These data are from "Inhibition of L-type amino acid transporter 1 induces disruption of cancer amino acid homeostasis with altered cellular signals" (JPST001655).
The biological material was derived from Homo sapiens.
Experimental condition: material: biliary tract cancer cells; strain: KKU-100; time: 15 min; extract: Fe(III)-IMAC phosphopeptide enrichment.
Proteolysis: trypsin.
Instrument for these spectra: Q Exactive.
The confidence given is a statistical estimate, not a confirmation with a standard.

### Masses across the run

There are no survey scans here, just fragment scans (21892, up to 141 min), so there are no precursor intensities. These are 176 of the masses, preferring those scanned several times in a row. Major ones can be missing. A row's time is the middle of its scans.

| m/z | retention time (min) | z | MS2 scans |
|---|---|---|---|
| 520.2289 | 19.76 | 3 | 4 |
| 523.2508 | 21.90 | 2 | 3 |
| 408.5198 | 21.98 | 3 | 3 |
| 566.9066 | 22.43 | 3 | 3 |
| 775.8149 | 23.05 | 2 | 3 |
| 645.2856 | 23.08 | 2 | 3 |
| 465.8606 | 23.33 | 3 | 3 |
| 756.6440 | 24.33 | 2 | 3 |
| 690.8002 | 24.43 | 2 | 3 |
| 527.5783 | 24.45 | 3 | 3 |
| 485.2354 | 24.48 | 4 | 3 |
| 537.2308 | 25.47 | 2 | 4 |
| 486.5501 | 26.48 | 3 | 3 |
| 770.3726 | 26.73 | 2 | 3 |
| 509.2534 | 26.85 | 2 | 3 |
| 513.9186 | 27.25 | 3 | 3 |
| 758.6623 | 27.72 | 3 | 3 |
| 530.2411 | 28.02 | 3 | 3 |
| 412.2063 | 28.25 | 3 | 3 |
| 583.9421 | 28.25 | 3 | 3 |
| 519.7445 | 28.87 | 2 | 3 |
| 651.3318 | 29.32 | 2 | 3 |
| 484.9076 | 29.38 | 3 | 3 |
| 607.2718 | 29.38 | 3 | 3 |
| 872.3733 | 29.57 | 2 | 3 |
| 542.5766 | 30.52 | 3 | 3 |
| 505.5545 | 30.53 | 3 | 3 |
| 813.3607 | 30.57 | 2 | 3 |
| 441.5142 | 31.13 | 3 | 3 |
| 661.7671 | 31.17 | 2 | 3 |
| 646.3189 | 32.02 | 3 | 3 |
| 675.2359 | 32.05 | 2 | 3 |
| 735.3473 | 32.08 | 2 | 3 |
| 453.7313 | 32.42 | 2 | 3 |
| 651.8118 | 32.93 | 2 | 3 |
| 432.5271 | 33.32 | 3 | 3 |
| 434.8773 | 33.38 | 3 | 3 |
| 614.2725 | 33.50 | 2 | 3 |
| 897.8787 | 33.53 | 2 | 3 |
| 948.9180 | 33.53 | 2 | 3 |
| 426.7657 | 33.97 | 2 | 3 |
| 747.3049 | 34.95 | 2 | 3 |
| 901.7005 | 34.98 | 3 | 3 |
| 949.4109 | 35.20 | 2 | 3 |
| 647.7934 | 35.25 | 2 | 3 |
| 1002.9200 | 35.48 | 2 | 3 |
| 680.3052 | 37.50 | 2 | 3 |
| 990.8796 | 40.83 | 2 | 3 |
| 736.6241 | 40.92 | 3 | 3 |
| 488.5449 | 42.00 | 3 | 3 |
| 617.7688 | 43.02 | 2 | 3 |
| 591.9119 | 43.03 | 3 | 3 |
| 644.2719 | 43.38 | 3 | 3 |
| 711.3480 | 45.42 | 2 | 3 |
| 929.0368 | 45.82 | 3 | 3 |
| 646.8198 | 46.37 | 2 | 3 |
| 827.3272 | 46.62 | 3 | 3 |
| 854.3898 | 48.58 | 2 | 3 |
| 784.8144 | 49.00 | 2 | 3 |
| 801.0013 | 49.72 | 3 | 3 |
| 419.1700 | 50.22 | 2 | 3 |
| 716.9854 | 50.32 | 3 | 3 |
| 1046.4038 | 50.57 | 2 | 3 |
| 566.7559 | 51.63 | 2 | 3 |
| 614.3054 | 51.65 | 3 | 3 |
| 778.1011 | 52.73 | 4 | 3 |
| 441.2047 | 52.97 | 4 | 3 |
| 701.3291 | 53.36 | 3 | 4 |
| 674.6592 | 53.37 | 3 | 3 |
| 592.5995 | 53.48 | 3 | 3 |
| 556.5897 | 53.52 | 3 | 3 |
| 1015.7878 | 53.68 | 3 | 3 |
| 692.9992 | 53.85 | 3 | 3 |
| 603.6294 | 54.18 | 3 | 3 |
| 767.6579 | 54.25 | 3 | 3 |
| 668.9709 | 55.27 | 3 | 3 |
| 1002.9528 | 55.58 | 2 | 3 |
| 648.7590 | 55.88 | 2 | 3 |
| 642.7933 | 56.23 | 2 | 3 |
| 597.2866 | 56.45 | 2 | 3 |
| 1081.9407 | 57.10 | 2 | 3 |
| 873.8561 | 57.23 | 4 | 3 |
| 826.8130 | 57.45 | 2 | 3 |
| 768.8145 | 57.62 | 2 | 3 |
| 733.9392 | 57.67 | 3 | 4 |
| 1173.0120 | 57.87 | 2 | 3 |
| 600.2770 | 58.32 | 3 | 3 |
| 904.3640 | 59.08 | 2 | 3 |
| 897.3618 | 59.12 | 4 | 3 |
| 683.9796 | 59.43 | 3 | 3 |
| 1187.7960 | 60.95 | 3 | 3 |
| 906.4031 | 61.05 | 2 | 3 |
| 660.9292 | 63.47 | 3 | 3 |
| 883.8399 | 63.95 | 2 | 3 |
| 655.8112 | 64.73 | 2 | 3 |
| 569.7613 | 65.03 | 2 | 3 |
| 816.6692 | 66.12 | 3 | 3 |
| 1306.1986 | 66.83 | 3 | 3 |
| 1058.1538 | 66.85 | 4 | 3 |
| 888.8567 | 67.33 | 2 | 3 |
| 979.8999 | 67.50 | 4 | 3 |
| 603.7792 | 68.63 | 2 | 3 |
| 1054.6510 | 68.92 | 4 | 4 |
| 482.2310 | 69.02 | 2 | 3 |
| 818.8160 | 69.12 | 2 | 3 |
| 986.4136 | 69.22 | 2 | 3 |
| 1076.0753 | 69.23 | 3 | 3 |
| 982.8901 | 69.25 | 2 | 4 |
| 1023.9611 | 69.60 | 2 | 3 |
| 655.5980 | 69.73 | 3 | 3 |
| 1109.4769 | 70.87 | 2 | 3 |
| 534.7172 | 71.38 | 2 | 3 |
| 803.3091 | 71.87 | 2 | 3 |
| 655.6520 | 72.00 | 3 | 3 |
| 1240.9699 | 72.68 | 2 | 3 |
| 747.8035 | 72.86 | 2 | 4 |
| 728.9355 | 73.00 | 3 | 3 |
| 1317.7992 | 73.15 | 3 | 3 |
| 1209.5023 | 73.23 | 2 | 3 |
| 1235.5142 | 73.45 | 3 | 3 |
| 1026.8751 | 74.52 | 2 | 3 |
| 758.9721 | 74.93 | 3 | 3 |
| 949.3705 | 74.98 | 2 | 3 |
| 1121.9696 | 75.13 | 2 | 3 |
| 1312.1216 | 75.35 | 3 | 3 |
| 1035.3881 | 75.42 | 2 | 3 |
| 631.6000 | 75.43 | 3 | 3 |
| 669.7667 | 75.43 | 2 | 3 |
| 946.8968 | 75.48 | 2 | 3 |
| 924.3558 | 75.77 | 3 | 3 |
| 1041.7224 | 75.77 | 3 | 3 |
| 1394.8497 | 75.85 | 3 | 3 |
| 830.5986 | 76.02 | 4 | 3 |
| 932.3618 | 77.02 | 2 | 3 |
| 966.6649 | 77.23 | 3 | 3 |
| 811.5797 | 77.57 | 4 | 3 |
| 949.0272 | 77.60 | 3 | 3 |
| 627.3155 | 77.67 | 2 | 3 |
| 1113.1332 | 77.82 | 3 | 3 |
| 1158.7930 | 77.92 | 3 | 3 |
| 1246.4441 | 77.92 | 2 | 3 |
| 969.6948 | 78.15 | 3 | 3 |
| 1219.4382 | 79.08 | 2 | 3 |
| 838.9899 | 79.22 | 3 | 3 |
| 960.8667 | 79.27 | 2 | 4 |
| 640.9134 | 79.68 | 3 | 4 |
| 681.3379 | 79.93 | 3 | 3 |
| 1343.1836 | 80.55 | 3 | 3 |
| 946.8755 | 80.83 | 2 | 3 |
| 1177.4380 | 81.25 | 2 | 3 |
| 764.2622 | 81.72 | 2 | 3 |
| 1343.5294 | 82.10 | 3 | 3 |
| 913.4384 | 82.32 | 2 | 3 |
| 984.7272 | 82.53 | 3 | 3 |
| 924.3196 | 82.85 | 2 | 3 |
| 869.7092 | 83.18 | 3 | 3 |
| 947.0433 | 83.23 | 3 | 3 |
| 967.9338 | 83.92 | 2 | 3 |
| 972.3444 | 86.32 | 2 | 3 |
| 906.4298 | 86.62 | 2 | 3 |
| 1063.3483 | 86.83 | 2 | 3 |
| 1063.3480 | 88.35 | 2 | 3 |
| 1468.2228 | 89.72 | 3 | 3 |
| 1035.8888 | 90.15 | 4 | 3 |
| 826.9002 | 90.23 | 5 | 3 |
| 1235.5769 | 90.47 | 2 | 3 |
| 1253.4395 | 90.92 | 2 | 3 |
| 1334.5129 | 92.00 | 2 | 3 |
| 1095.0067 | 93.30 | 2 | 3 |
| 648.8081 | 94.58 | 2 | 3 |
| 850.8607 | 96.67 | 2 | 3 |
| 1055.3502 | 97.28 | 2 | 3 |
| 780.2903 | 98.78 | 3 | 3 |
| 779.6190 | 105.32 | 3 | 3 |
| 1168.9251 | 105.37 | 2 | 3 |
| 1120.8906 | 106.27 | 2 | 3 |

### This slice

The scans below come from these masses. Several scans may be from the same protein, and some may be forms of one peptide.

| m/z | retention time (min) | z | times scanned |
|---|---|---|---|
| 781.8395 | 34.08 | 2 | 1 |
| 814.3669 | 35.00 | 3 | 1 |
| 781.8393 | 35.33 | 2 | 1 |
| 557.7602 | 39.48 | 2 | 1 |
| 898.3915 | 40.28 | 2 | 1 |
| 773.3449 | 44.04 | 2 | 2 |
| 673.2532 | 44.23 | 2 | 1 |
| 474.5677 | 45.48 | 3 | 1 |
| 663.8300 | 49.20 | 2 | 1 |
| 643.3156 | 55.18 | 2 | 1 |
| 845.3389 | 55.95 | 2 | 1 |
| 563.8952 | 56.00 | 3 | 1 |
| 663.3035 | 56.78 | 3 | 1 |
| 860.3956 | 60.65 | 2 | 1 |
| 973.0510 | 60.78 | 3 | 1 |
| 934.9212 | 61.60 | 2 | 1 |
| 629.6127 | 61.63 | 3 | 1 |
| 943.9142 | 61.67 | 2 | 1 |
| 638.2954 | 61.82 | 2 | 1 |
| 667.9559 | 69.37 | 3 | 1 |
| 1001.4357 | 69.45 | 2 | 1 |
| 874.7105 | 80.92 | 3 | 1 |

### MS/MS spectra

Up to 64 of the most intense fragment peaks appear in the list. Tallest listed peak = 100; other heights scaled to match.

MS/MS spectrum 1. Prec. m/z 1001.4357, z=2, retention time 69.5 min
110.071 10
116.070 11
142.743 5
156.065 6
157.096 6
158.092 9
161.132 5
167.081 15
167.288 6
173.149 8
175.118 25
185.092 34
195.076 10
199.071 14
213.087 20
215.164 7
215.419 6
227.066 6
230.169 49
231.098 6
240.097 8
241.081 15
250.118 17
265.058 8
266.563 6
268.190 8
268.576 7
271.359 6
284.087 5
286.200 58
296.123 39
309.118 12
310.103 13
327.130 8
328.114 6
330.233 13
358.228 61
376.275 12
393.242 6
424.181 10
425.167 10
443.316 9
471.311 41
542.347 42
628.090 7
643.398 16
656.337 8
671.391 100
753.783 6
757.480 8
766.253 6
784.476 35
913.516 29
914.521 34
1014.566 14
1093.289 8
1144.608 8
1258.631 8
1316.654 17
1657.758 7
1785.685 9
Peptide: [TMT6plex]-QLAELETEDGM[Oxidation]QES[Phospho]P
ID confidence: 0.99
Fragment matches:
| m/z | ion |
|---|---|
| 116.070 | y1 |
| 358.228 | b1 |
| 471.311 | b2 |
| 542.347 | b3 |
| 671.391 | b4 |
| 784.476 | b5 |
| 913.516 | b6 |
| 1014.566 | b7 |
| 1258.631 | b9 |
| 185.092 | y2-H3PO4 |
| 265.058 | y2-H2O |
| 330.233 | a1 |
| 443.316 | a2 |
| 643.398 | a4 |
| 213.087 | internal ET-H2O |
| 231.098 | internal ET |
| 230.169 | cleaved tag |

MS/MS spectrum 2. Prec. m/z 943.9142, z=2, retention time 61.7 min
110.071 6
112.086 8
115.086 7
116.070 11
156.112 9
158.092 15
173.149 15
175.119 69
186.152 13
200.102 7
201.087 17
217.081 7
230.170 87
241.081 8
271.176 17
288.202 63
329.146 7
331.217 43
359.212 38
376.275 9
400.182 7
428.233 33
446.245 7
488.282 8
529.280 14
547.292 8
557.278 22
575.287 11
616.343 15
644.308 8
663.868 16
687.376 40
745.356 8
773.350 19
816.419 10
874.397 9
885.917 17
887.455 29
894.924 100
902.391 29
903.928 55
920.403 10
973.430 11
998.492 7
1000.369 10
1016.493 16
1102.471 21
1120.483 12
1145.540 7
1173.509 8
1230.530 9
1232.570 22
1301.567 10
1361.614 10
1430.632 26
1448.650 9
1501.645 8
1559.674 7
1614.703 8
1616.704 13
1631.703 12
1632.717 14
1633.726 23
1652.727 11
Peptide: [TMT6plex]-ESES[Phospho]EEAEAGAAELR
ID confidence: 0.65
Alternatives: [TMT6plex]-ES[Phospho]ESEEAEAGAAELR, 0.35
The fragments leave the site open.
Fragment matches, taking the likeliest candidate:
| m/z | ion |
|---|---|
| 175.119 | y1 |
| 288.202 | y2 |
| 488.282 | y4 |
| 616.343 | y6 |
| 687.376 | y7 |
| 816.419 | y8 |
| 887.455 | y9 |
| 1016.493 | y10 |
| 1145.540 | y11 |
| 359.212 | b1 |
| 446.245 | b2 |
| 575.287 | b3 |
| 1000.369 | b6 |
| 158.092 | y1-NH3 |
| 271.176 | y2-NH3 |
| 998.492 | y10-H2O |
| 1430.632 | y14-H3PO4 |
| 428.233 | b2-H2O |
| 557.278 | b3-H2O |
| 644.308 | b4-H3PO4 |
| 773.350 | b5-H3PO4 |
| 902.391 | b6-H3PO4 |
| 973.430 | b7-H3PO4 |
| 1102.471 | b8-H3PO4 |
| 1173.509 | b9-H3PO4 |
| 1230.530 | b10-H3PO4 |
| 1301.567 | b11-H3PO4 |
| 1501.645 | b13-H3PO4 |
| 331.217 | a1 |
| 547.292 | a3 |
| 894.924 | prec-H3PO4^2 |
| 200.102 | internal AGA |
| 201.087 | internal EA |
| 217.081 | internal SE |
| 329.146 | internal AEAG |
| 112.086 | immonium R-NH3 |
| 230.170 | cleaved tag |

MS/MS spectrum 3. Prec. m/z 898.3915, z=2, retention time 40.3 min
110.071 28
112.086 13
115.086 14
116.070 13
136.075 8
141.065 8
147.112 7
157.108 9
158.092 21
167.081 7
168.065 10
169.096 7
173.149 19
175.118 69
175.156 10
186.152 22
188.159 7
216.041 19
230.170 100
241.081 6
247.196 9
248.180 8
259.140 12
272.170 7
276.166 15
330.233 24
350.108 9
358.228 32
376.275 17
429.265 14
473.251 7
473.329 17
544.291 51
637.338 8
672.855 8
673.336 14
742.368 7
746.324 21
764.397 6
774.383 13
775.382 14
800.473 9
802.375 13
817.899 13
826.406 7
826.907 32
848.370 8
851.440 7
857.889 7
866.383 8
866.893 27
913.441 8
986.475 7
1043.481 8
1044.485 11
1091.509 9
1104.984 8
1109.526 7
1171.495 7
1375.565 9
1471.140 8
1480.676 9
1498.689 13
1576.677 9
Peptide: [TMT6plex]-QADEEM[Oxidation]TGY[Phospho]VATR
ID confidence: 0.90
Alternatives: [TMT6plex]-QADEEM[Oxidation]T[Phospho]GYVATR, 0.10
The fragments leave the site open.
Fragment matches, taking the likeliest candidate:
| m/z | ion |
|---|---|
| 175.118 | y1 |
| 276.166 | y2 |
| 746.324 | y6 |
| 358.228 | b1 |
| 429.265 | b2 |
| 544.291 | b3 |
| 673.336 | b4 |
| 802.375 | b5 |
| 157.108 | y1-H2O |
| 158.092 | y1-NH3 |
| 259.140 | y2-NH3 |
| 1043.481 | b8-CH4SO |
| 330.233 | a1 |
| 774.383 | a5 |
| 112.086 | immonium R-NH3 |
| 136.075 | immonium Y |
| 216.041 | immonium Y(ph) |
| 230.170 | cleaved tag |
| 1044.485 | b8-CH4SO+i |

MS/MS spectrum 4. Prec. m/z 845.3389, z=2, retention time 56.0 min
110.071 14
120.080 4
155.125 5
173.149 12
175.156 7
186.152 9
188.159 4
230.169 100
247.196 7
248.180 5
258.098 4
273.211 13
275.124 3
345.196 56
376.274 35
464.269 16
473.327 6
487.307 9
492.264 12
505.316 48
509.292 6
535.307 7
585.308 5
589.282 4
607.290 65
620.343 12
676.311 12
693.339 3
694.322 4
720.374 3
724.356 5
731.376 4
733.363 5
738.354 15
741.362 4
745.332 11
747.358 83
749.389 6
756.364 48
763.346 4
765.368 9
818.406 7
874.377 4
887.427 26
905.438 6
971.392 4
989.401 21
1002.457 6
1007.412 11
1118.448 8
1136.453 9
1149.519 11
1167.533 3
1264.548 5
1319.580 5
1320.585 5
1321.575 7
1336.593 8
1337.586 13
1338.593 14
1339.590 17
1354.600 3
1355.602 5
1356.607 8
Peptide: [TMT6plex]-DFDS[Phospho]S[Phospho]EDEK[TMT6plex]
ID confidence: 0.99
Fragment matches:
| m/z | ion |
|---|---|
| 376.274 | y1 |
| 505.316 | y2 |
| 620.343 | y3 |
| 749.389 | y4 |
| 345.196 | b1 |
| 492.264 | b2 |
| 607.290 | b3 |
| 487.307 | y2-H2O |
| 731.376 | y4-H2O |
| 818.406 | y5-H3PO4 |
| 589.282 | b3-H2O |
| 676.311 | b4-H3PO4 |
| 464.269 | a2 |
| 120.080 | immonium F |
| 230.169 | cleaved tag |

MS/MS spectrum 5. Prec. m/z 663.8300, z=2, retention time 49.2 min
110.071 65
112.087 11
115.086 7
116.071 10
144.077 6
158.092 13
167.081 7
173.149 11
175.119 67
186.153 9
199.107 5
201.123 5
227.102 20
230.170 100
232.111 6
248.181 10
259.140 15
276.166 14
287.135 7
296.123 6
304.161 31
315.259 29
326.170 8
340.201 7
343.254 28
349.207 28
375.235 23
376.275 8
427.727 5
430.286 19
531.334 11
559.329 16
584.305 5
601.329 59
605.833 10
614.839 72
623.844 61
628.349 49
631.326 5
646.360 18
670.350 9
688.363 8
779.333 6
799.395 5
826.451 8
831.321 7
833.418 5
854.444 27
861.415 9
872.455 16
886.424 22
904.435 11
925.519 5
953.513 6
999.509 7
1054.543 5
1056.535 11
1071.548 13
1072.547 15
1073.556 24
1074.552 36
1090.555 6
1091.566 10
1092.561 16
Peptide: [TMT6plex]-ISES[Phospho]PEVTR
ID confidence: 0.99
Fragment matches:
| m/z | ion |
|---|---|
| 175.119 | y1 |
| 276.166 | y2 |
| 375.235 | y3 |
| 601.329 | y5 |
| 343.254 | b1 |
| 430.286 | b2 |
| 559.329 | b3 |
| 158.092 | y1-NH3 |
| 259.140 | y2-NH3 |
| 584.305 | y5-NH3 |
| 670.350 | y6-H3PO4 |
| 799.395 | y7-H3PO4 |
| 886.424 | y8-H3PO4 |
| 628.349 | b4-H3PO4 |
| 854.444 | b6-H3PO4 |
| 953.513 | b7-H3PO4 |
| 315.259 | a1 |
| 531.334 | a3 |
| 614.839 | prec-H3PO4^2 |
| 199.107 | internal PE-CO |
| 201.123 | internal VT |
| 227.102 | internal PE |
| 326.170 | internal PEV |
| 112.087 | immonium R-NH3 |
| 230.170 | cleaved tag |

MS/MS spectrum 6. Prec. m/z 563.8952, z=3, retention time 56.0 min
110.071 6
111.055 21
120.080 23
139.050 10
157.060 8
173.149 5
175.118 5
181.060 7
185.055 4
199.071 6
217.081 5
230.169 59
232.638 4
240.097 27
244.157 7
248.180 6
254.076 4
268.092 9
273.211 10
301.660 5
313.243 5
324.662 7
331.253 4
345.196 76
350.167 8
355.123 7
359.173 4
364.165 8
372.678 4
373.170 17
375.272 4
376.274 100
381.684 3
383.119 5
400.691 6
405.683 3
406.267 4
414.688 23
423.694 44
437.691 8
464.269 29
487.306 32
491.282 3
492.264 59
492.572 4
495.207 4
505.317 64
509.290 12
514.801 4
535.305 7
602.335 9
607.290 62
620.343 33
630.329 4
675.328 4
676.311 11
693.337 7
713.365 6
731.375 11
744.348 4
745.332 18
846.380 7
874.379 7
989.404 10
The same neutral mass as scan 4, at another charge and at about the same time. The peaks in common include that scan's b1, b2, b3, y1, y2 and y3.
Peptide: [TMT6plex]-DFDS[Phospho]S[Phospho]EDEK[TMT6plex]
ID confidence: 0.99
Fragment matches:
| m/z | ion |
|---|---|
| 376.274 | y1 |
| 505.317 | y2 |
| 620.343 | y3 |
| 345.196 | b1 |
| 492.264 | b2 |
| 607.290 | b3 |
| 487.306 | y2-H2O |
| 244.157 | y2-H2O^2 |
| 602.335 | y3-H2O |
| 731.375 | y4-H2O |
| 676.311 | b4-H3PO4 |
| 464.269 | a2 |
| 120.080 | immonium F |
| 230.169 | cleaved tag |

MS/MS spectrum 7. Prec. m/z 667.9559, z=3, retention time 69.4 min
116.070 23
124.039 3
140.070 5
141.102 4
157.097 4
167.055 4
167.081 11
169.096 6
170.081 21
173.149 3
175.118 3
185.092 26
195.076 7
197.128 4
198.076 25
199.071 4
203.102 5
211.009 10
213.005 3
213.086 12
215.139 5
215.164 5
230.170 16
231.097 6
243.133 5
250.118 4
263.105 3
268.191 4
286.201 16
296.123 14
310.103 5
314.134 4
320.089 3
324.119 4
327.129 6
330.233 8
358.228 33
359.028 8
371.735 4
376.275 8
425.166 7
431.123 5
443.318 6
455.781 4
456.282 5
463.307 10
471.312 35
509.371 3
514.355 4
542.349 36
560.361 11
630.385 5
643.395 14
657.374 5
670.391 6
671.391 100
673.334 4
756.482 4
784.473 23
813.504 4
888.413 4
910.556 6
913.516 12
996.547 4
The same neutral mass as scan 1, in a different charge state and at about the same time. The peaks in common include that scan's b1, b2, b3, b4, b5, b6 and y1.
Peptide: [TMT6plex]-QLAELETEDGM[Oxidation]QES[Phospho]P
ID confidence: 0.60
Alternatives: [TMT6plex]-QLAELET[Phospho]EDGM[Oxidation]QESP, 0.35
The fragments leave the site open.
Fragment matches, taking the likeliest candidate:
| m/z | ion |
|---|---|
| 116.070 | y1 |
| 358.228 | b1 |
| 471.312 | b2 |
| 542.349 | b3 |
| 671.391 | b4 |
| 784.473 | b5 |
| 913.516 | b6 |
| 185.092 | y2-H3PO4 |
| 314.134 | y3-H3PO4 |
| 996.547 | b7-H2O |
| 330.233 | a1 |
| 443.318 | a2 |
| 514.355 | a3 |
| 643.395 | a4 |
| 756.482 | a5 |
| 203.102 | internal ET-CO |
| 213.086 | internal ET-H2O |
| 215.139 | internal EL-CO |
| 231.097 | internal ET |
| 243.133 | internal EL |
| 320.089 | internal DGM[Oxidation] |
| 230.170 | cleaved tag |

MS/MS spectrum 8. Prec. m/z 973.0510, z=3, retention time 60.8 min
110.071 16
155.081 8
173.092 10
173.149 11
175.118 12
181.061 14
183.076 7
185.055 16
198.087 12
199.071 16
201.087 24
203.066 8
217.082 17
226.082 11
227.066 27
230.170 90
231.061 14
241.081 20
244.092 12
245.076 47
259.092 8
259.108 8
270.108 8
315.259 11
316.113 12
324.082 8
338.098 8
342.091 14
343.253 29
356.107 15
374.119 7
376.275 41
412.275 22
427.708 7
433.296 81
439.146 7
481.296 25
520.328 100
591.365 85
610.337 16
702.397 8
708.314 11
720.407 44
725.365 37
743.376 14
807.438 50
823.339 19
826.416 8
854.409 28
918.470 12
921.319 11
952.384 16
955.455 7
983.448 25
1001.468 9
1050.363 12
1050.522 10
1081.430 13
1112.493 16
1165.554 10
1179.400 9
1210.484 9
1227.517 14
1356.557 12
Peptide: [TMT6plex]-LS[Phospho]S[Phospho]EDEEEDEAEDDQSEASGK[TMT6plex]
ID confidence: 0.99
Fragment matches:
| m/z | ion |
|---|---|
| 376.275 | y1 |
| 433.296 | y2 |
| 520.328 | y3 |
| 591.365 | y4 |
| 720.407 | y5 |
| 807.438 | y6 |
| 1050.522 | y8 |
| 1165.554 | y9 |
| 343.253 | b1 |
| 921.319 | b5 |
| 1050.363 | b6 |
| 1179.400 | b7 |
| 702.397 | y5-H2O |
| 918.470 | y7-NH3 |
| 412.275 | b2-H3PO4 |
| 708.314 | b4-H3PO4 |
| 823.339 | b5-H3PO4 |
| 952.384 | b6-H3PO4 |
| 1081.430 | b7-H3PO4 |
| 315.259 | a1 |
| 173.092 | internal EA-CO |
| 183.076 | internal EA-H2O |
| 199.071 | internal SE-H2O |
| 201.087 | internal EA |
| 203.066 | internal DD-CO |
| 217.082 | internal SE |
| 227.066 | internal ED-H2O |
| 231.061 | internal DD |
| 241.081 | internal EE-H2O |
| 244.092 | internal DQ |
| 245.076 | internal ED |
| 259.092 | internal EE |
| 316.113 | internal DEA |
| 356.107 | internal EDE-H2O |
| 374.119 | internal EDE |
| 230.170 | cleaved tag |

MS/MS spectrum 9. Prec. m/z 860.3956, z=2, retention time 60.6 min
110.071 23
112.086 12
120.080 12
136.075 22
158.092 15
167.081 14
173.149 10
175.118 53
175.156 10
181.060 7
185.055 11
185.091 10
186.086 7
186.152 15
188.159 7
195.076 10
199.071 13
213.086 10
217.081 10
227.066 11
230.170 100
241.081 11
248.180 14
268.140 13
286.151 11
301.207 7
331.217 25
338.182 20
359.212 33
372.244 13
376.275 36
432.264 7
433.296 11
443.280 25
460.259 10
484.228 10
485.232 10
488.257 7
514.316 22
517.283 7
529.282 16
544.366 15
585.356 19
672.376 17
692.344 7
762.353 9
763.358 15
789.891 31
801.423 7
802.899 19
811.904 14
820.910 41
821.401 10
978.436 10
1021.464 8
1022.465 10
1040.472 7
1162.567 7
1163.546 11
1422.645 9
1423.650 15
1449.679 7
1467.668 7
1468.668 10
Peptide: [TMT6plex]-ETS[Phospho]YEEALANQR
ID confidence: 0.95
Fragment matches:
| m/z | ion |
|---|---|
| 175.118 | y1 |
| 488.257 | y4 |
| 672.376 | y6 |
| 801.423 | y7 |
| 359.212 | b1 |
| 460.259 | b2 |
| 158.092 | y1-NH3 |
| 286.151 | y2-NH3 |
| 529.282 | b3-H3PO4 |
| 692.344 | b4-H3PO4 |
| 1021.464 | b7-H3PO4 |
| 331.217 | a1 |
| 432.264 | a2 |
| 112.086 | immonium R-NH3 |
| 136.075 | immonium Y |
| 230.170 | cleaved tag |
| 1022.465 | b7-H3PO4+i |

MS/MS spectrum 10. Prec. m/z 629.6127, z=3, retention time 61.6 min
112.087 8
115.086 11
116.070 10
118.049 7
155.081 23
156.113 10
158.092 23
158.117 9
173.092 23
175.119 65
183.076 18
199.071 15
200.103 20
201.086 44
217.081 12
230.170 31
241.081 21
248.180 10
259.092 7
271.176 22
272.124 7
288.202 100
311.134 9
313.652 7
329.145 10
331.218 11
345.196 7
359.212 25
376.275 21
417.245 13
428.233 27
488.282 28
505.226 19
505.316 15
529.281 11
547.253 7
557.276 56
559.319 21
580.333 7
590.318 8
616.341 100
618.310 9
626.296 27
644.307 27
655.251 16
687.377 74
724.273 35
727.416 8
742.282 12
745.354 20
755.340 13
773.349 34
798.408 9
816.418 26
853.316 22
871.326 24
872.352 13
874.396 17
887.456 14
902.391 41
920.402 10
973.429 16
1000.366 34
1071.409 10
Peptide: [TMT6plex]-ES[Phospho]ESEEAEAGAAELR
ID confidence: 0.99
Fragment matches:
| m/z | ion |
|---|---|
| 175.119 | y1 |
| 288.202 | y2 |
| 417.245 | y3 |
| 488.282 | y4 |
| 559.319 | y5 |
| 616.341 | y6 |
| 687.377 | y7 |
| 816.418 | y8 |
| 887.456 | y9 |
| 359.212 | b1 |
| 655.251 | b3 |
| 742.282 | b4 |
| 871.326 | b5 |
| 1000.366 | b6 |
| 1071.409 | b7 |
| 158.092 | y1-NH3 |
| 271.176 | y2-NH3 |
| 798.408 | y8-H2O |
| 428.233 | b2-H3PO4 |
| 557.276 | b3-H3PO4 |
| 644.307 | b4-H3PO4 |
| 724.273 | b4-H2O |
| 773.349 | b5-H3PO4 |
| 853.316 | b5-H2O |
| 902.391 | b6-H3PO4 |
| 973.429 | b7-H3PO4 |
| 331.218 | a1 |
| 173.092 | internal EA-CO |
| 183.076 | internal EA-H2O |
| 199.071 | internal ES-H2O |
| 200.103 | internal AGA |
| 201.086 | internal EA |
| 217.081 | internal ES |
| 241.081 | internal EE-H2O |
| 259.092 | internal EE |
| 272.124 | internal AEA |
| 329.145 | internal AEAG |
| 112.087 | immonium R-NH3 |
| 230.170 | cleaved tag |

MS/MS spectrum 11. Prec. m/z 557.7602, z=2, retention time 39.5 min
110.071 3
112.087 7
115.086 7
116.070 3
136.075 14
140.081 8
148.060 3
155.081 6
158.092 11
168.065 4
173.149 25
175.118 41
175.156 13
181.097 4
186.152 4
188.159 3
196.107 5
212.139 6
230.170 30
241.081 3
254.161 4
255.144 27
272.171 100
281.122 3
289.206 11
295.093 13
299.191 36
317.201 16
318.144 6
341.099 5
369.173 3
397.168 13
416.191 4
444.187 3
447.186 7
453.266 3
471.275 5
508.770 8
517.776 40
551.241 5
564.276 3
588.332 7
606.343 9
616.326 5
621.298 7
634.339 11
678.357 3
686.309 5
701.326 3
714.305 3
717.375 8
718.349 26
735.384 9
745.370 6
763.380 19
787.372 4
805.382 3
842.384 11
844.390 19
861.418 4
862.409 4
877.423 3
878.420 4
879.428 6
Peptide: [TMT6plex]-S[Phospho]PGYEPR
ID confidence: 0.99
Fragment matches:
| m/z | ion |
|---|---|
| 175.118 | y1 |
| 272.171 | y2 |
| 564.276 | y4 |
| 621.298 | y5 |
| 718.349 | y6 |
| 397.168 | b1 |
| 551.241 | b3 |
| 714.305 | b4 |
| 158.092 | y1-NH3 |
| 254.161 | y2-H2O |
| 255.144 | y2-NH3 |
| 701.326 | y6-NH3 |
| 453.266 | b3-H3PO4 |
| 616.326 | b4-H3PO4 |
| 745.370 | b5-H3PO4 |
| 369.173 | a1 |
| 686.309 | a4 |
| 508.770 | prec-H3PO4^2 |
| 155.081 | internal PG |
| 318.144 | internal PGY |
| 447.186 | internal PGYE |
| 112.087 | immonium R-NH3 |
| 136.075 | immonium Y |
| 230.170 | cleaved tag |

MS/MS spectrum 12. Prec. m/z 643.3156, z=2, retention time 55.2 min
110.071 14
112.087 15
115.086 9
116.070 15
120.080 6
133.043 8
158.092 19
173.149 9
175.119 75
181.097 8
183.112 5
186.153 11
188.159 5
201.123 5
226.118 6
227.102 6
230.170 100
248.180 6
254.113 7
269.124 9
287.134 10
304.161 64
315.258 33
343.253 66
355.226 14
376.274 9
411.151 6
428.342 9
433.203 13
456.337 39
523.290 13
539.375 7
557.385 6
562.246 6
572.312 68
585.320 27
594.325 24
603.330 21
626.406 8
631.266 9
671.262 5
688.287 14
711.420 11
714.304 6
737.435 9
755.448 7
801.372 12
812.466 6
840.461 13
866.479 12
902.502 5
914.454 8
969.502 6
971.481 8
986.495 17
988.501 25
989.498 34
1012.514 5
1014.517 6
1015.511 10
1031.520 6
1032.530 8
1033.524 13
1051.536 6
Peptide: [TMT6plex]-LITS[Phospho]EEER
ID confidence: 0.98
Fragment matches:
| m/z | ion |
|---|---|
| 175.119 | y1 |
| 304.161 | y2 |
| 433.203 | y3 |
| 562.246 | y4 |
| 343.253 | b1 |
| 456.337 | b2 |
| 557.385 | b3 |
| 158.092 | y1-NH3 |
| 287.134 | y2-NH3 |
| 631.266 | y5-H3PO4 |
| 539.375 | b3-H2O |
| 626.406 | b4-H3PO4 |
| 755.448 | b5-H3PO4 |
| 315.258 | a1 |
| 428.342 | a2 |
| 594.325 | prec-H3PO4^2 |
| 112.087 | immonium R-NH3 |
| 230.170 | cleaved tag |

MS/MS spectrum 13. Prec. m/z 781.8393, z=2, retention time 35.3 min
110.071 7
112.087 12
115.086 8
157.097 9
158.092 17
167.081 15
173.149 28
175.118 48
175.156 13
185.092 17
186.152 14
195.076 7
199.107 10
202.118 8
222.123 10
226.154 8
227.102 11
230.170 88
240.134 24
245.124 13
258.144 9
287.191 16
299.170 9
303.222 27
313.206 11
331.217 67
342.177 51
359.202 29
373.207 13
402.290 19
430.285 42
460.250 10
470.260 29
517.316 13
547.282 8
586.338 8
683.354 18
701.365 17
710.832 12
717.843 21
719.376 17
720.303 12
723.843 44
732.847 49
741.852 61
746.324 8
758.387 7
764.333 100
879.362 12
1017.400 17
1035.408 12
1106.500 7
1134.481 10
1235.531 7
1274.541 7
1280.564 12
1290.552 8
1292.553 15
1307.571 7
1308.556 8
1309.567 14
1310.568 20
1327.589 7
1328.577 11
Peptide: [TMT6plex]-TVSS[Phospho]DGC[Carbamidomethyl]STPSR
ID confidence: 0.98
Fragment matches:
| m/z | ion |
|---|---|
| 175.118 | y1 |
| 359.202 | y3 |
| 460.250 | y4 |
| 547.282 | y5 |
| 764.333 | y7 |
| 879.362 | y8 |
| 331.217 | b1 |
| 430.285 | b2 |
| 517.316 | b3 |
| 158.092 | y1-NH3 |
| 245.124 | y2-NH3 |
| 342.177 | y3-NH3 |
| 746.324 | y7-H2O |
| 1035.408 | y10-H3PO4 |
| 1134.481 | y11-H3PO4 |
| 586.338 | b4-H3PO4 |
| 701.365 | b5-H3PO4 |
| 758.387 | b6-H3PO4 |
| 1106.500 | b9-H3PO4 |
| 303.222 | a1 |
| 402.290 | a2 |
| 732.847 | prec-H3PO4^2 |
| 157.097 | internal PS-CO |
| 167.081 | internal PS-H2O |
| 185.092 | internal PS |
| 199.107 | internal TP |
| 112.087 | immonium R-NH3 |
| 230.170 | cleaved tag |

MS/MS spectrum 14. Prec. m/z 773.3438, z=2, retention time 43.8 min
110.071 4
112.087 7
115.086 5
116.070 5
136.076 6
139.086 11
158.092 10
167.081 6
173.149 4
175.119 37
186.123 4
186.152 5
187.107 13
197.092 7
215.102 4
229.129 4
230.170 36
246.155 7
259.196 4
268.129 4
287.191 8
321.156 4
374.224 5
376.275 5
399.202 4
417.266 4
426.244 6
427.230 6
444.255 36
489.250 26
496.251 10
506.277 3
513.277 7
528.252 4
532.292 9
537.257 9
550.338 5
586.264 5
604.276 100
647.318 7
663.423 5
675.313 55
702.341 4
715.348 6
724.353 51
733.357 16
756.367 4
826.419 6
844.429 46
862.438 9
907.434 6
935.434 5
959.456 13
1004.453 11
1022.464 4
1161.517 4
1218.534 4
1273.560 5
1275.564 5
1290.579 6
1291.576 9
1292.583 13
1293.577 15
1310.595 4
Peptide: [TMT6plex]-GSDDAPYS[Phospho]PTAR
ID confidence: 0.99
Fragment matches:
| m/z | ion |
|---|---|
| 175.119 | y1 |
| 246.155 | y2 |
| 444.255 | y4 |
| 287.191 | b1 |
| 374.224 | b2 |
| 489.250 | b3 |
| 604.276 | b4 |
| 675.313 | b5 |
| 935.434 | b7 |
| 158.092 | y1-NH3 |
| 229.129 | y2-NH3 |
| 426.244 | y4-H2O |
| 427.230 | y4-NH3 |
| 513.277 | y5-H3PO4 |
| 844.429 | y8-H3PO4 |
| 959.456 | y9-H3PO4 |
| 1161.517 | y11-H3PO4 |
| 586.264 | b4-H2O |
| 1004.453 | b8-H3PO4 |
| 259.196 | a1 |
| 647.318 | a5 |
| 907.434 | a7 |
| 724.353 | prec-H3PO4^2 |
| 112.087 | immonium R-NH3 |
| 136.076 | immonium Y |
| 230.170 | cleaved tag |

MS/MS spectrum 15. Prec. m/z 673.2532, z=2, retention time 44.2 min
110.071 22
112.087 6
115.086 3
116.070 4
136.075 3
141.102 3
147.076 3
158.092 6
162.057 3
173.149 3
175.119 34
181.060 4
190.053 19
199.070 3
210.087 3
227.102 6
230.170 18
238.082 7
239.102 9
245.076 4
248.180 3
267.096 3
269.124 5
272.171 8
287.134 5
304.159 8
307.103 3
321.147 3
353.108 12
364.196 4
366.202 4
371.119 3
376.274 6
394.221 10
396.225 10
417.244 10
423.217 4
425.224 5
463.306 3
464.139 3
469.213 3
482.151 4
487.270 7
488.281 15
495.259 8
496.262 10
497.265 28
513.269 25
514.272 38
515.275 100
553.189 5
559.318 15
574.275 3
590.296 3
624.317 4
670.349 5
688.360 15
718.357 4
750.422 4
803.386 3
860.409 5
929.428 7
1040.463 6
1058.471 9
Peptide: [Acetyl]-M[Oxidation]ES[Phospho]GDEAAIER
ID confidence: 0.99
Fragment matches:
| m/z | ion |
|---|---|
| 175.119 | y1 |
| 304.159 | y2 |
| 417.244 | y3 |
| 488.281 | y4 |
| 559.318 | y5 |
| 688.360 | y6 |
| 803.386 | y7 |
| 860.409 | y8 |
| 190.053 | b1 |
| 158.092 | y1-NH3 |
| 287.134 | y2-NH3 |
| 670.349 | y6-H2O |
| 929.428 | y9-H3PO4 |
| 1058.471 | y10-H3PO4 |
| 162.057 | a1 |
| 112.087 | immonium R-NH3 |

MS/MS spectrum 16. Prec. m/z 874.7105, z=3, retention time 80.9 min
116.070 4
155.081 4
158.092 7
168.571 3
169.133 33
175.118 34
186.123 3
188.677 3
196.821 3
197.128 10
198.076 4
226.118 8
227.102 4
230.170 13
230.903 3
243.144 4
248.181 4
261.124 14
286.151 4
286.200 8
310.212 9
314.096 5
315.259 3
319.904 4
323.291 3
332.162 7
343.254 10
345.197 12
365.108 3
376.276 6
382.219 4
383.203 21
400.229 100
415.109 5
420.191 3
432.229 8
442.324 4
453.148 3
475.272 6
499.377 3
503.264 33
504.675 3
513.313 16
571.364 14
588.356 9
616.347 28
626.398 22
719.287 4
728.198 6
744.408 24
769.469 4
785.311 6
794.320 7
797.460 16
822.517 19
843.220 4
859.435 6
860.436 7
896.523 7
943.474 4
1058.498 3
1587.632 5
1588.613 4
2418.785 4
Peptide: none found

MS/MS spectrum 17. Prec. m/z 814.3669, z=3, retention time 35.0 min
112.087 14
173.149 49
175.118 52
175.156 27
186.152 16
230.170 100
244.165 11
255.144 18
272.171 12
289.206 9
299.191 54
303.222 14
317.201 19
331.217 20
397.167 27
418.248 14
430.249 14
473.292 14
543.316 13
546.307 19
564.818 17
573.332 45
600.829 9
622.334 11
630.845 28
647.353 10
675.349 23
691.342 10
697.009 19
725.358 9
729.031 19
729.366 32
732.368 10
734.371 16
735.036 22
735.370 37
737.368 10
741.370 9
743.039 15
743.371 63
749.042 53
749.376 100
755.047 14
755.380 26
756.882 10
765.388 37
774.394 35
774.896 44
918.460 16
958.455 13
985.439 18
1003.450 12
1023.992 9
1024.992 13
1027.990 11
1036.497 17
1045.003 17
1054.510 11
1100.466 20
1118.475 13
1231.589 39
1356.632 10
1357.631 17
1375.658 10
Peptide: [TMT6plex]-TSQEGS[Phospho]S[Phospho]DDAERK[TMT6plex]QER
ID confidence: 0.99
Fragment matches:
| m/z | ion |
|---|---|
| 175.118 | y1 |
| 473.292 | y5^2 |
| 573.332 | y7^2 |
| 630.845 | y8^2 |
| 331.217 | b1 |
| 418.248 | b2 |
| 546.307 | b3 |
| 675.349 | b4 |
| 732.368 | b5 |
| 564.818 | y7-NH3^2 |
| 622.334 | y8-NH3^2 |
| 303.222 | a1 |
| 647.353 | a4 |
| 112.087 | immonium R-NH3 |
| 230.170 | cleaved tag |

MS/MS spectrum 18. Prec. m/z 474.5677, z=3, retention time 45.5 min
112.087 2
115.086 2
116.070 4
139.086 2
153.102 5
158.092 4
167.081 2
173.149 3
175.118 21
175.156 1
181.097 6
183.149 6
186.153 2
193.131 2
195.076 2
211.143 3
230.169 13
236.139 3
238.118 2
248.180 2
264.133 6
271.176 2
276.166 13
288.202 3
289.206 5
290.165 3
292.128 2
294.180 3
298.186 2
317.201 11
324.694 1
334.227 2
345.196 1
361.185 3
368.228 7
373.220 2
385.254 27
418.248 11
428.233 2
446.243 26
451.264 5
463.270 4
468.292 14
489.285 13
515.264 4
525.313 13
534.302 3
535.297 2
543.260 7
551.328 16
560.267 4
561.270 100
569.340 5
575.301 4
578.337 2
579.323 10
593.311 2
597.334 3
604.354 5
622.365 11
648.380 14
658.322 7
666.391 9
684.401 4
Peptide: [TMT6plex]-SEDPPTT[Phospho]PIR
ID confidence: 0.95
Fragment matches:
| m/z | ion |
|---|---|
| 175.118 | y1 |
| 288.202 | y2 |
| 385.254 | y3 |
| 193.131 | y3^2 |
| 317.201 | b1 |
| 446.243 | b2 |
| 561.270 | b3 |
| 658.322 | b4 |
| 158.092 | y1-NH3 |
| 271.176 | y2-NH3 |
| 368.228 | y3-NH3 |
| 468.292 | y4-H3PO4 |
| 569.340 | y5-H3PO4 |
| 666.391 | y6-H3PO4 |
| 428.233 | b2-H2O |
| 543.260 | b3-H2O |
| 289.206 | a1 |
| 418.248 | a2 |
| 183.149 | internal PI-CO |
| 211.143 | internal PI |
| 112.087 | immonium R-NH3 |
| 230.169 | cleaved tag |

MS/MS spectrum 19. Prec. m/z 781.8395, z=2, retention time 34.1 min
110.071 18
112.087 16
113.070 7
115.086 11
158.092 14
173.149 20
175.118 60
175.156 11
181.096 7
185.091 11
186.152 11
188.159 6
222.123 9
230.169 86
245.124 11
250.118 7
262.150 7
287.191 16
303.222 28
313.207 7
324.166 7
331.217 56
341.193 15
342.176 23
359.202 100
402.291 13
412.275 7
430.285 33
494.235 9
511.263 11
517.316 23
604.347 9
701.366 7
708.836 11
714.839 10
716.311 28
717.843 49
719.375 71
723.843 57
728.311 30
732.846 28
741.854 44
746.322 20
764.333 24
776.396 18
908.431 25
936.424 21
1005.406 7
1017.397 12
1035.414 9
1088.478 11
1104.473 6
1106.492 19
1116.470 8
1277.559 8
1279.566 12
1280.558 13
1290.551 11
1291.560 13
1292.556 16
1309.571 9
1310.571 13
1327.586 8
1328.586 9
Same precursor as scan 13. A modification may sit on another residue here, which would move the fragments between the two sites. The peaks in common include scan 13's b1, b2, b3, y1 and y3.
Peptide: [TMT6plex]-TVSSDGC[Carbamidomethyl]ST[Phospho]PSR
ID confidence: 0.85
Alternatives: [TMT6plex]-TVSSDGC[Carbamidomethyl]S[Phospho]TPSR, 0.10
The fragments leave the site open.
Fragment matches, taking the likeliest candidate:
| m/z | ion |
|---|---|
| 175.118 | y1 |
| 262.150 | y2 |
| 359.202 | y3 |
| 331.217 | b1 |
| 430.285 | b2 |
| 517.316 | b3 |
| 604.347 | b4 |
| 719.375 | b5 |
| 776.396 | b6 |
| 936.424 | b7 |
| 158.092 | y1-NH3 |
| 245.124 | y2-NH3 |
| 341.193 | y3-H2O |
| 342.176 | y3-NH3 |
| 746.322 | y7-H3PO4 |
| 1035.414 | y10-H3PO4 |
| 412.275 | b2-H2O |
| 701.366 | b5-H2O |
| 1106.492 | b9-H3PO4 |
| 303.222 | a1 |
| 402.291 | a2 |
| 908.431 | a7 |
| 732.846 | prec-H3PO4^2 |
| 185.091 | internal PS |
| 112.087 | immonium R-NH3 |
| 230.169 | cleaved tag |

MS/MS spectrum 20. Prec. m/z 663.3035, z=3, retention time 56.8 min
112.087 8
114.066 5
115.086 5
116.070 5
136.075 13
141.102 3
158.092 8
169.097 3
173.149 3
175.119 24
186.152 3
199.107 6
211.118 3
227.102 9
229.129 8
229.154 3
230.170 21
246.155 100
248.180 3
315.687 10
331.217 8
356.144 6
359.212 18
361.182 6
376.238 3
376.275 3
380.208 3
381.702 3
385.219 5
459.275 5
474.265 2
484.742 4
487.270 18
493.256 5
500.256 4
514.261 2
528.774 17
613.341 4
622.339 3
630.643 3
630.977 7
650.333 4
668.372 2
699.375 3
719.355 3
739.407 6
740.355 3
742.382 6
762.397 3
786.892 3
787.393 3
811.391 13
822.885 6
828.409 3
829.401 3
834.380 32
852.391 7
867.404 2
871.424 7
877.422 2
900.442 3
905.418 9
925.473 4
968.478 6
Peptide: [TMT6plex]-EQYS[Phospho]DAPEEIRDAR
ID confidence: 0.99
Fragment matches:
| m/z | ion |
|---|---|
| 175.119 | y1 |
| 246.155 | y2 |
| 361.182 | y3 |
| 315.687 | y5^2 |
| 380.208 | y6^2 |
| 493.256 | y8^2 |
| 528.774 | y9^2 |
| 359.212 | b1 |
| 487.270 | b2 |
| 650.333 | b3 |
| 158.092 | y1-NH3 |
| 229.129 | y2-NH3 |
| 500.256 | y4-NH3 |
| 613.341 | y5-NH3 |
| 742.382 | y6-NH3 |
| 871.424 | y7-NH3 |
| 968.478 | y8-NH3 |
| 484.742 | y8-NH3^2 |
| 719.355 | b4-H3PO4 |
| 834.380 | b5-H3PO4 |
| 905.418 | b6-H3PO4 |
| 822.885 | b12-H3PO4^2 |
| 331.217 | a1 |
| 459.275 | a2 |
| 622.339 | a3 |
| 630.643 | prec-H3PO4^3 |
| 141.102 | internal AP-CO |
| 169.097 | internal AP |
| 199.107 | internal PE-CO |
| 227.102 | internal PE |
| 356.144 | internal PEE |
| 385.219 | internal IRD |
| 514.261 | internal EIRD |
| 740.355 | internal PEEIRD |
| 112.087 | immonium R-NH3 |
| 136.075 | immonium Y |
| 230.170 | cleaved tag |

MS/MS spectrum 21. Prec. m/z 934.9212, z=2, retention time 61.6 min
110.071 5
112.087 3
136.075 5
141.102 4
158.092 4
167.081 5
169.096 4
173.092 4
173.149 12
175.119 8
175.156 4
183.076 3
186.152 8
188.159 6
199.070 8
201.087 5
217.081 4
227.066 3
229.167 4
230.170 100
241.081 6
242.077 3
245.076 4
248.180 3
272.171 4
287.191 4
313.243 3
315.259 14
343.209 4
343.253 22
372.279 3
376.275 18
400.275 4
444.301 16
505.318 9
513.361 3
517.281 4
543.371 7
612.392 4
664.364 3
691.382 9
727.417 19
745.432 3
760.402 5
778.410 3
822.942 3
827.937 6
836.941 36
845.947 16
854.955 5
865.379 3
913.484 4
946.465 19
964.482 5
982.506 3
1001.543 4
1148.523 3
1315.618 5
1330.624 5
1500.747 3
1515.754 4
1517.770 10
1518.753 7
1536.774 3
Peptide: [TMT6plex]-LTVS[Phospho]DGES[Phospho]GEEK[TMT6plex]
ID confidence: 0.99
Fragment matches:
| m/z | ion |
|---|---|
| 376.275 | y1 |
| 505.318 | y2 |
| 691.382 | y4 |
| 343.253 | b1 |
| 444.301 | b2 |
| 543.371 | b3 |
| 760.402 | y5-H3PO4 |
| 946.465 | y7-H3PO4 |
| 612.392 | b4-H3PO4 |
| 727.417 | b5-H3PO4 |
| 913.484 | b7-H3PO4 |
| 315.259 | a1 |
| 230.170 | cleaved tag |

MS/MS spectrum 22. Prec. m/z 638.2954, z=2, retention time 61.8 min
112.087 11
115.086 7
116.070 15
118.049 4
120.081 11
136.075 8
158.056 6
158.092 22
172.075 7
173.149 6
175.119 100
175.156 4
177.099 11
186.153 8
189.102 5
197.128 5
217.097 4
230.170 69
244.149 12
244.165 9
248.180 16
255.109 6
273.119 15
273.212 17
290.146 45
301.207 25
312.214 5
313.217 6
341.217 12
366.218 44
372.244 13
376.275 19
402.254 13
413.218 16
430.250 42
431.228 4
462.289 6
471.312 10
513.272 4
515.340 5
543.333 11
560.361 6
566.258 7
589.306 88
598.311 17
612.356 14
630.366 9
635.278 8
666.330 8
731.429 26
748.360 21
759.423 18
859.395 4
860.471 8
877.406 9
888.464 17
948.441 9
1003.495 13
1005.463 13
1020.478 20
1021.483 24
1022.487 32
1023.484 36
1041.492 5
Peptide: [TMT6plex]-AEIS[Phospho]FEDR
ID confidence: 0.99
Fragment matches:
| m/z | ion |
|---|---|
| 175.119 | y1 |
| 290.146 | y2 |
| 566.258 | y4 |
| 301.207 | b1 |
| 430.250 | b2 |
| 543.333 | b3 |
| 158.092 | y1-NH3 |
| 273.119 | y2-NH3 |
| 635.278 | y5-H3PO4 |
| 748.360 | y6-H3PO4 |
| 877.406 | y7-H3PO4 |
| 612.356 | b4-H3PO4 |
| 759.423 | b5-H3PO4 |
| 888.464 | b6-H3PO4 |
| 1003.495 | b7-H3PO4 |
| 273.212 | a1 |
| 402.254 | a2 |
| 515.340 | a3 |
| 589.306 | prec-H3PO4^2 |
| 112.087 | immonium R-NH3 |
| 120.081 | immonium F |
| 230.170 | cleaved tag |

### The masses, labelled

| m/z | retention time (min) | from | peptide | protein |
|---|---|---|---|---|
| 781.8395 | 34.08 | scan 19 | [TMT6plex]-TVSSDGC[Carbamidomethyl]ST[Phospho]PSR (site uncertain) | TP53BP1 |
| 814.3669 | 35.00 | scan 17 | [TMT6plex]-TSQEGS[Phospho]S[Phospho]DDAERK[TMT6plex]QER | ATRX |
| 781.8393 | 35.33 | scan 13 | [TMT6plex]-TVSS[Phospho]DGC[Carbamidomethyl]STPSR | TP53BP1 |
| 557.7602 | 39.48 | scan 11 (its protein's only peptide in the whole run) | [TMT6plex]-S[Phospho]PGYEPR | ZNF768 (rests on one peptide) |
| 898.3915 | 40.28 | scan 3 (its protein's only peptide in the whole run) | [TMT6plex]-QADEEM[Oxidation]TGY[Phospho]VATR (site uncertain) | MAPK11 (rests on one peptide) |
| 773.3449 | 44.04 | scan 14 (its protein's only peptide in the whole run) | [TMT6plex]-GSDDAPYS[Phospho]PTAR | PHF2 (rests on one peptide) |
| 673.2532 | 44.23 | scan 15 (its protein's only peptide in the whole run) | [Acetyl]-M[Oxidation]ES[Phospho]GDEAAIER | RNASEH2C (rests on one peptide) |
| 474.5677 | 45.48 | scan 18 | [TMT6plex]-SEDPPTT[Phospho]PIR | TP53BP1 |
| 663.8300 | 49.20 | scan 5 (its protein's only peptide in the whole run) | [TMT6plex]-ISES[Phospho]PEVTR | PLEKHA4 (rests on one peptide) |
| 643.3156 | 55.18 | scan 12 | [TMT6plex]-LITS[Phospho]EEER | TP53BP1 |
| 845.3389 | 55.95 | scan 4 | [TMT6plex]-DFDS[Phospho]S[Phospho]EDEK[TMT6plex] | ATRX |
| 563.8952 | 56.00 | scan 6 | [TMT6plex]-DFDS[Phospho]S[Phospho]EDEK[TMT6plex] | ATRX |
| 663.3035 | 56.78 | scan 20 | [TMT6plex]-EQYS[Phospho]DAPEEIRDAR | NGDN |
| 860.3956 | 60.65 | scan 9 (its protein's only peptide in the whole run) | [TMT6plex]-ETS[Phospho]YEEALANQR | RRBP1 (rests on one peptide) |
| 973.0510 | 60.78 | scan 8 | [TMT6plex]-LS[Phospho]S[Phospho]EDEEEDEAEDDQSEASGK[TMT6plex] | NGDN |
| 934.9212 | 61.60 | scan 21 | [TMT6plex]-LTVS[Phospho]DGES[Phospho]GEEK[TMT6plex] | ATRX |
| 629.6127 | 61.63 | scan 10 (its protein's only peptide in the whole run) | [TMT6plex]-ES[Phospho]ESEEAEAGAAELR | ZNF579 (rests on one peptide) |
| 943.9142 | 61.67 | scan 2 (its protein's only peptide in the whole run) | [TMT6plex]-ESES[Phospho]EEAEAGAAELR (site uncertain) | ZNF579 (rests on one peptide) |
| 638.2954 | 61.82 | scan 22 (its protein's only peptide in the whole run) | [TMT6plex]-AEIS[Phospho]FEDR | FLNA (rests on one peptide) |
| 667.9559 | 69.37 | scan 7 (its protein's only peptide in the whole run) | [TMT6plex]-QLAELETEDGM[Oxidation]QES[Phospho]P (site uncertain) | MTMR9 (rests on one peptide) |
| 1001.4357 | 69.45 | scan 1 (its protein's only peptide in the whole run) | [TMT6plex]-QLAELETEDGM[Oxidation]QES[Phospho]P | MTMR9 (rests on one peptide) |
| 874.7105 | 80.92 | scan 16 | unknown | - |

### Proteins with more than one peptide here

- Scans 4, 6, 17 and 21: 3 peptides of Transcriptional regulator ATRX (ATRX, P46100). These scans cover residues 846-854, 870-885 and 1345-1356 of its 2492 residues.
- Scans 8 and 20: 2 peptides of Neuroguidin (NGDN, Q8NEJ9). These scans cover residues 141-161 and 211-224 of its 315 residues.
- Scans 12, 13, 18 and 19: 3 peptides of TP53-binding protein 1 (TP53BP1, Q12888). These scans cover residues 313-324, 1050-1059 and 1670-1677 of its 1972 residues.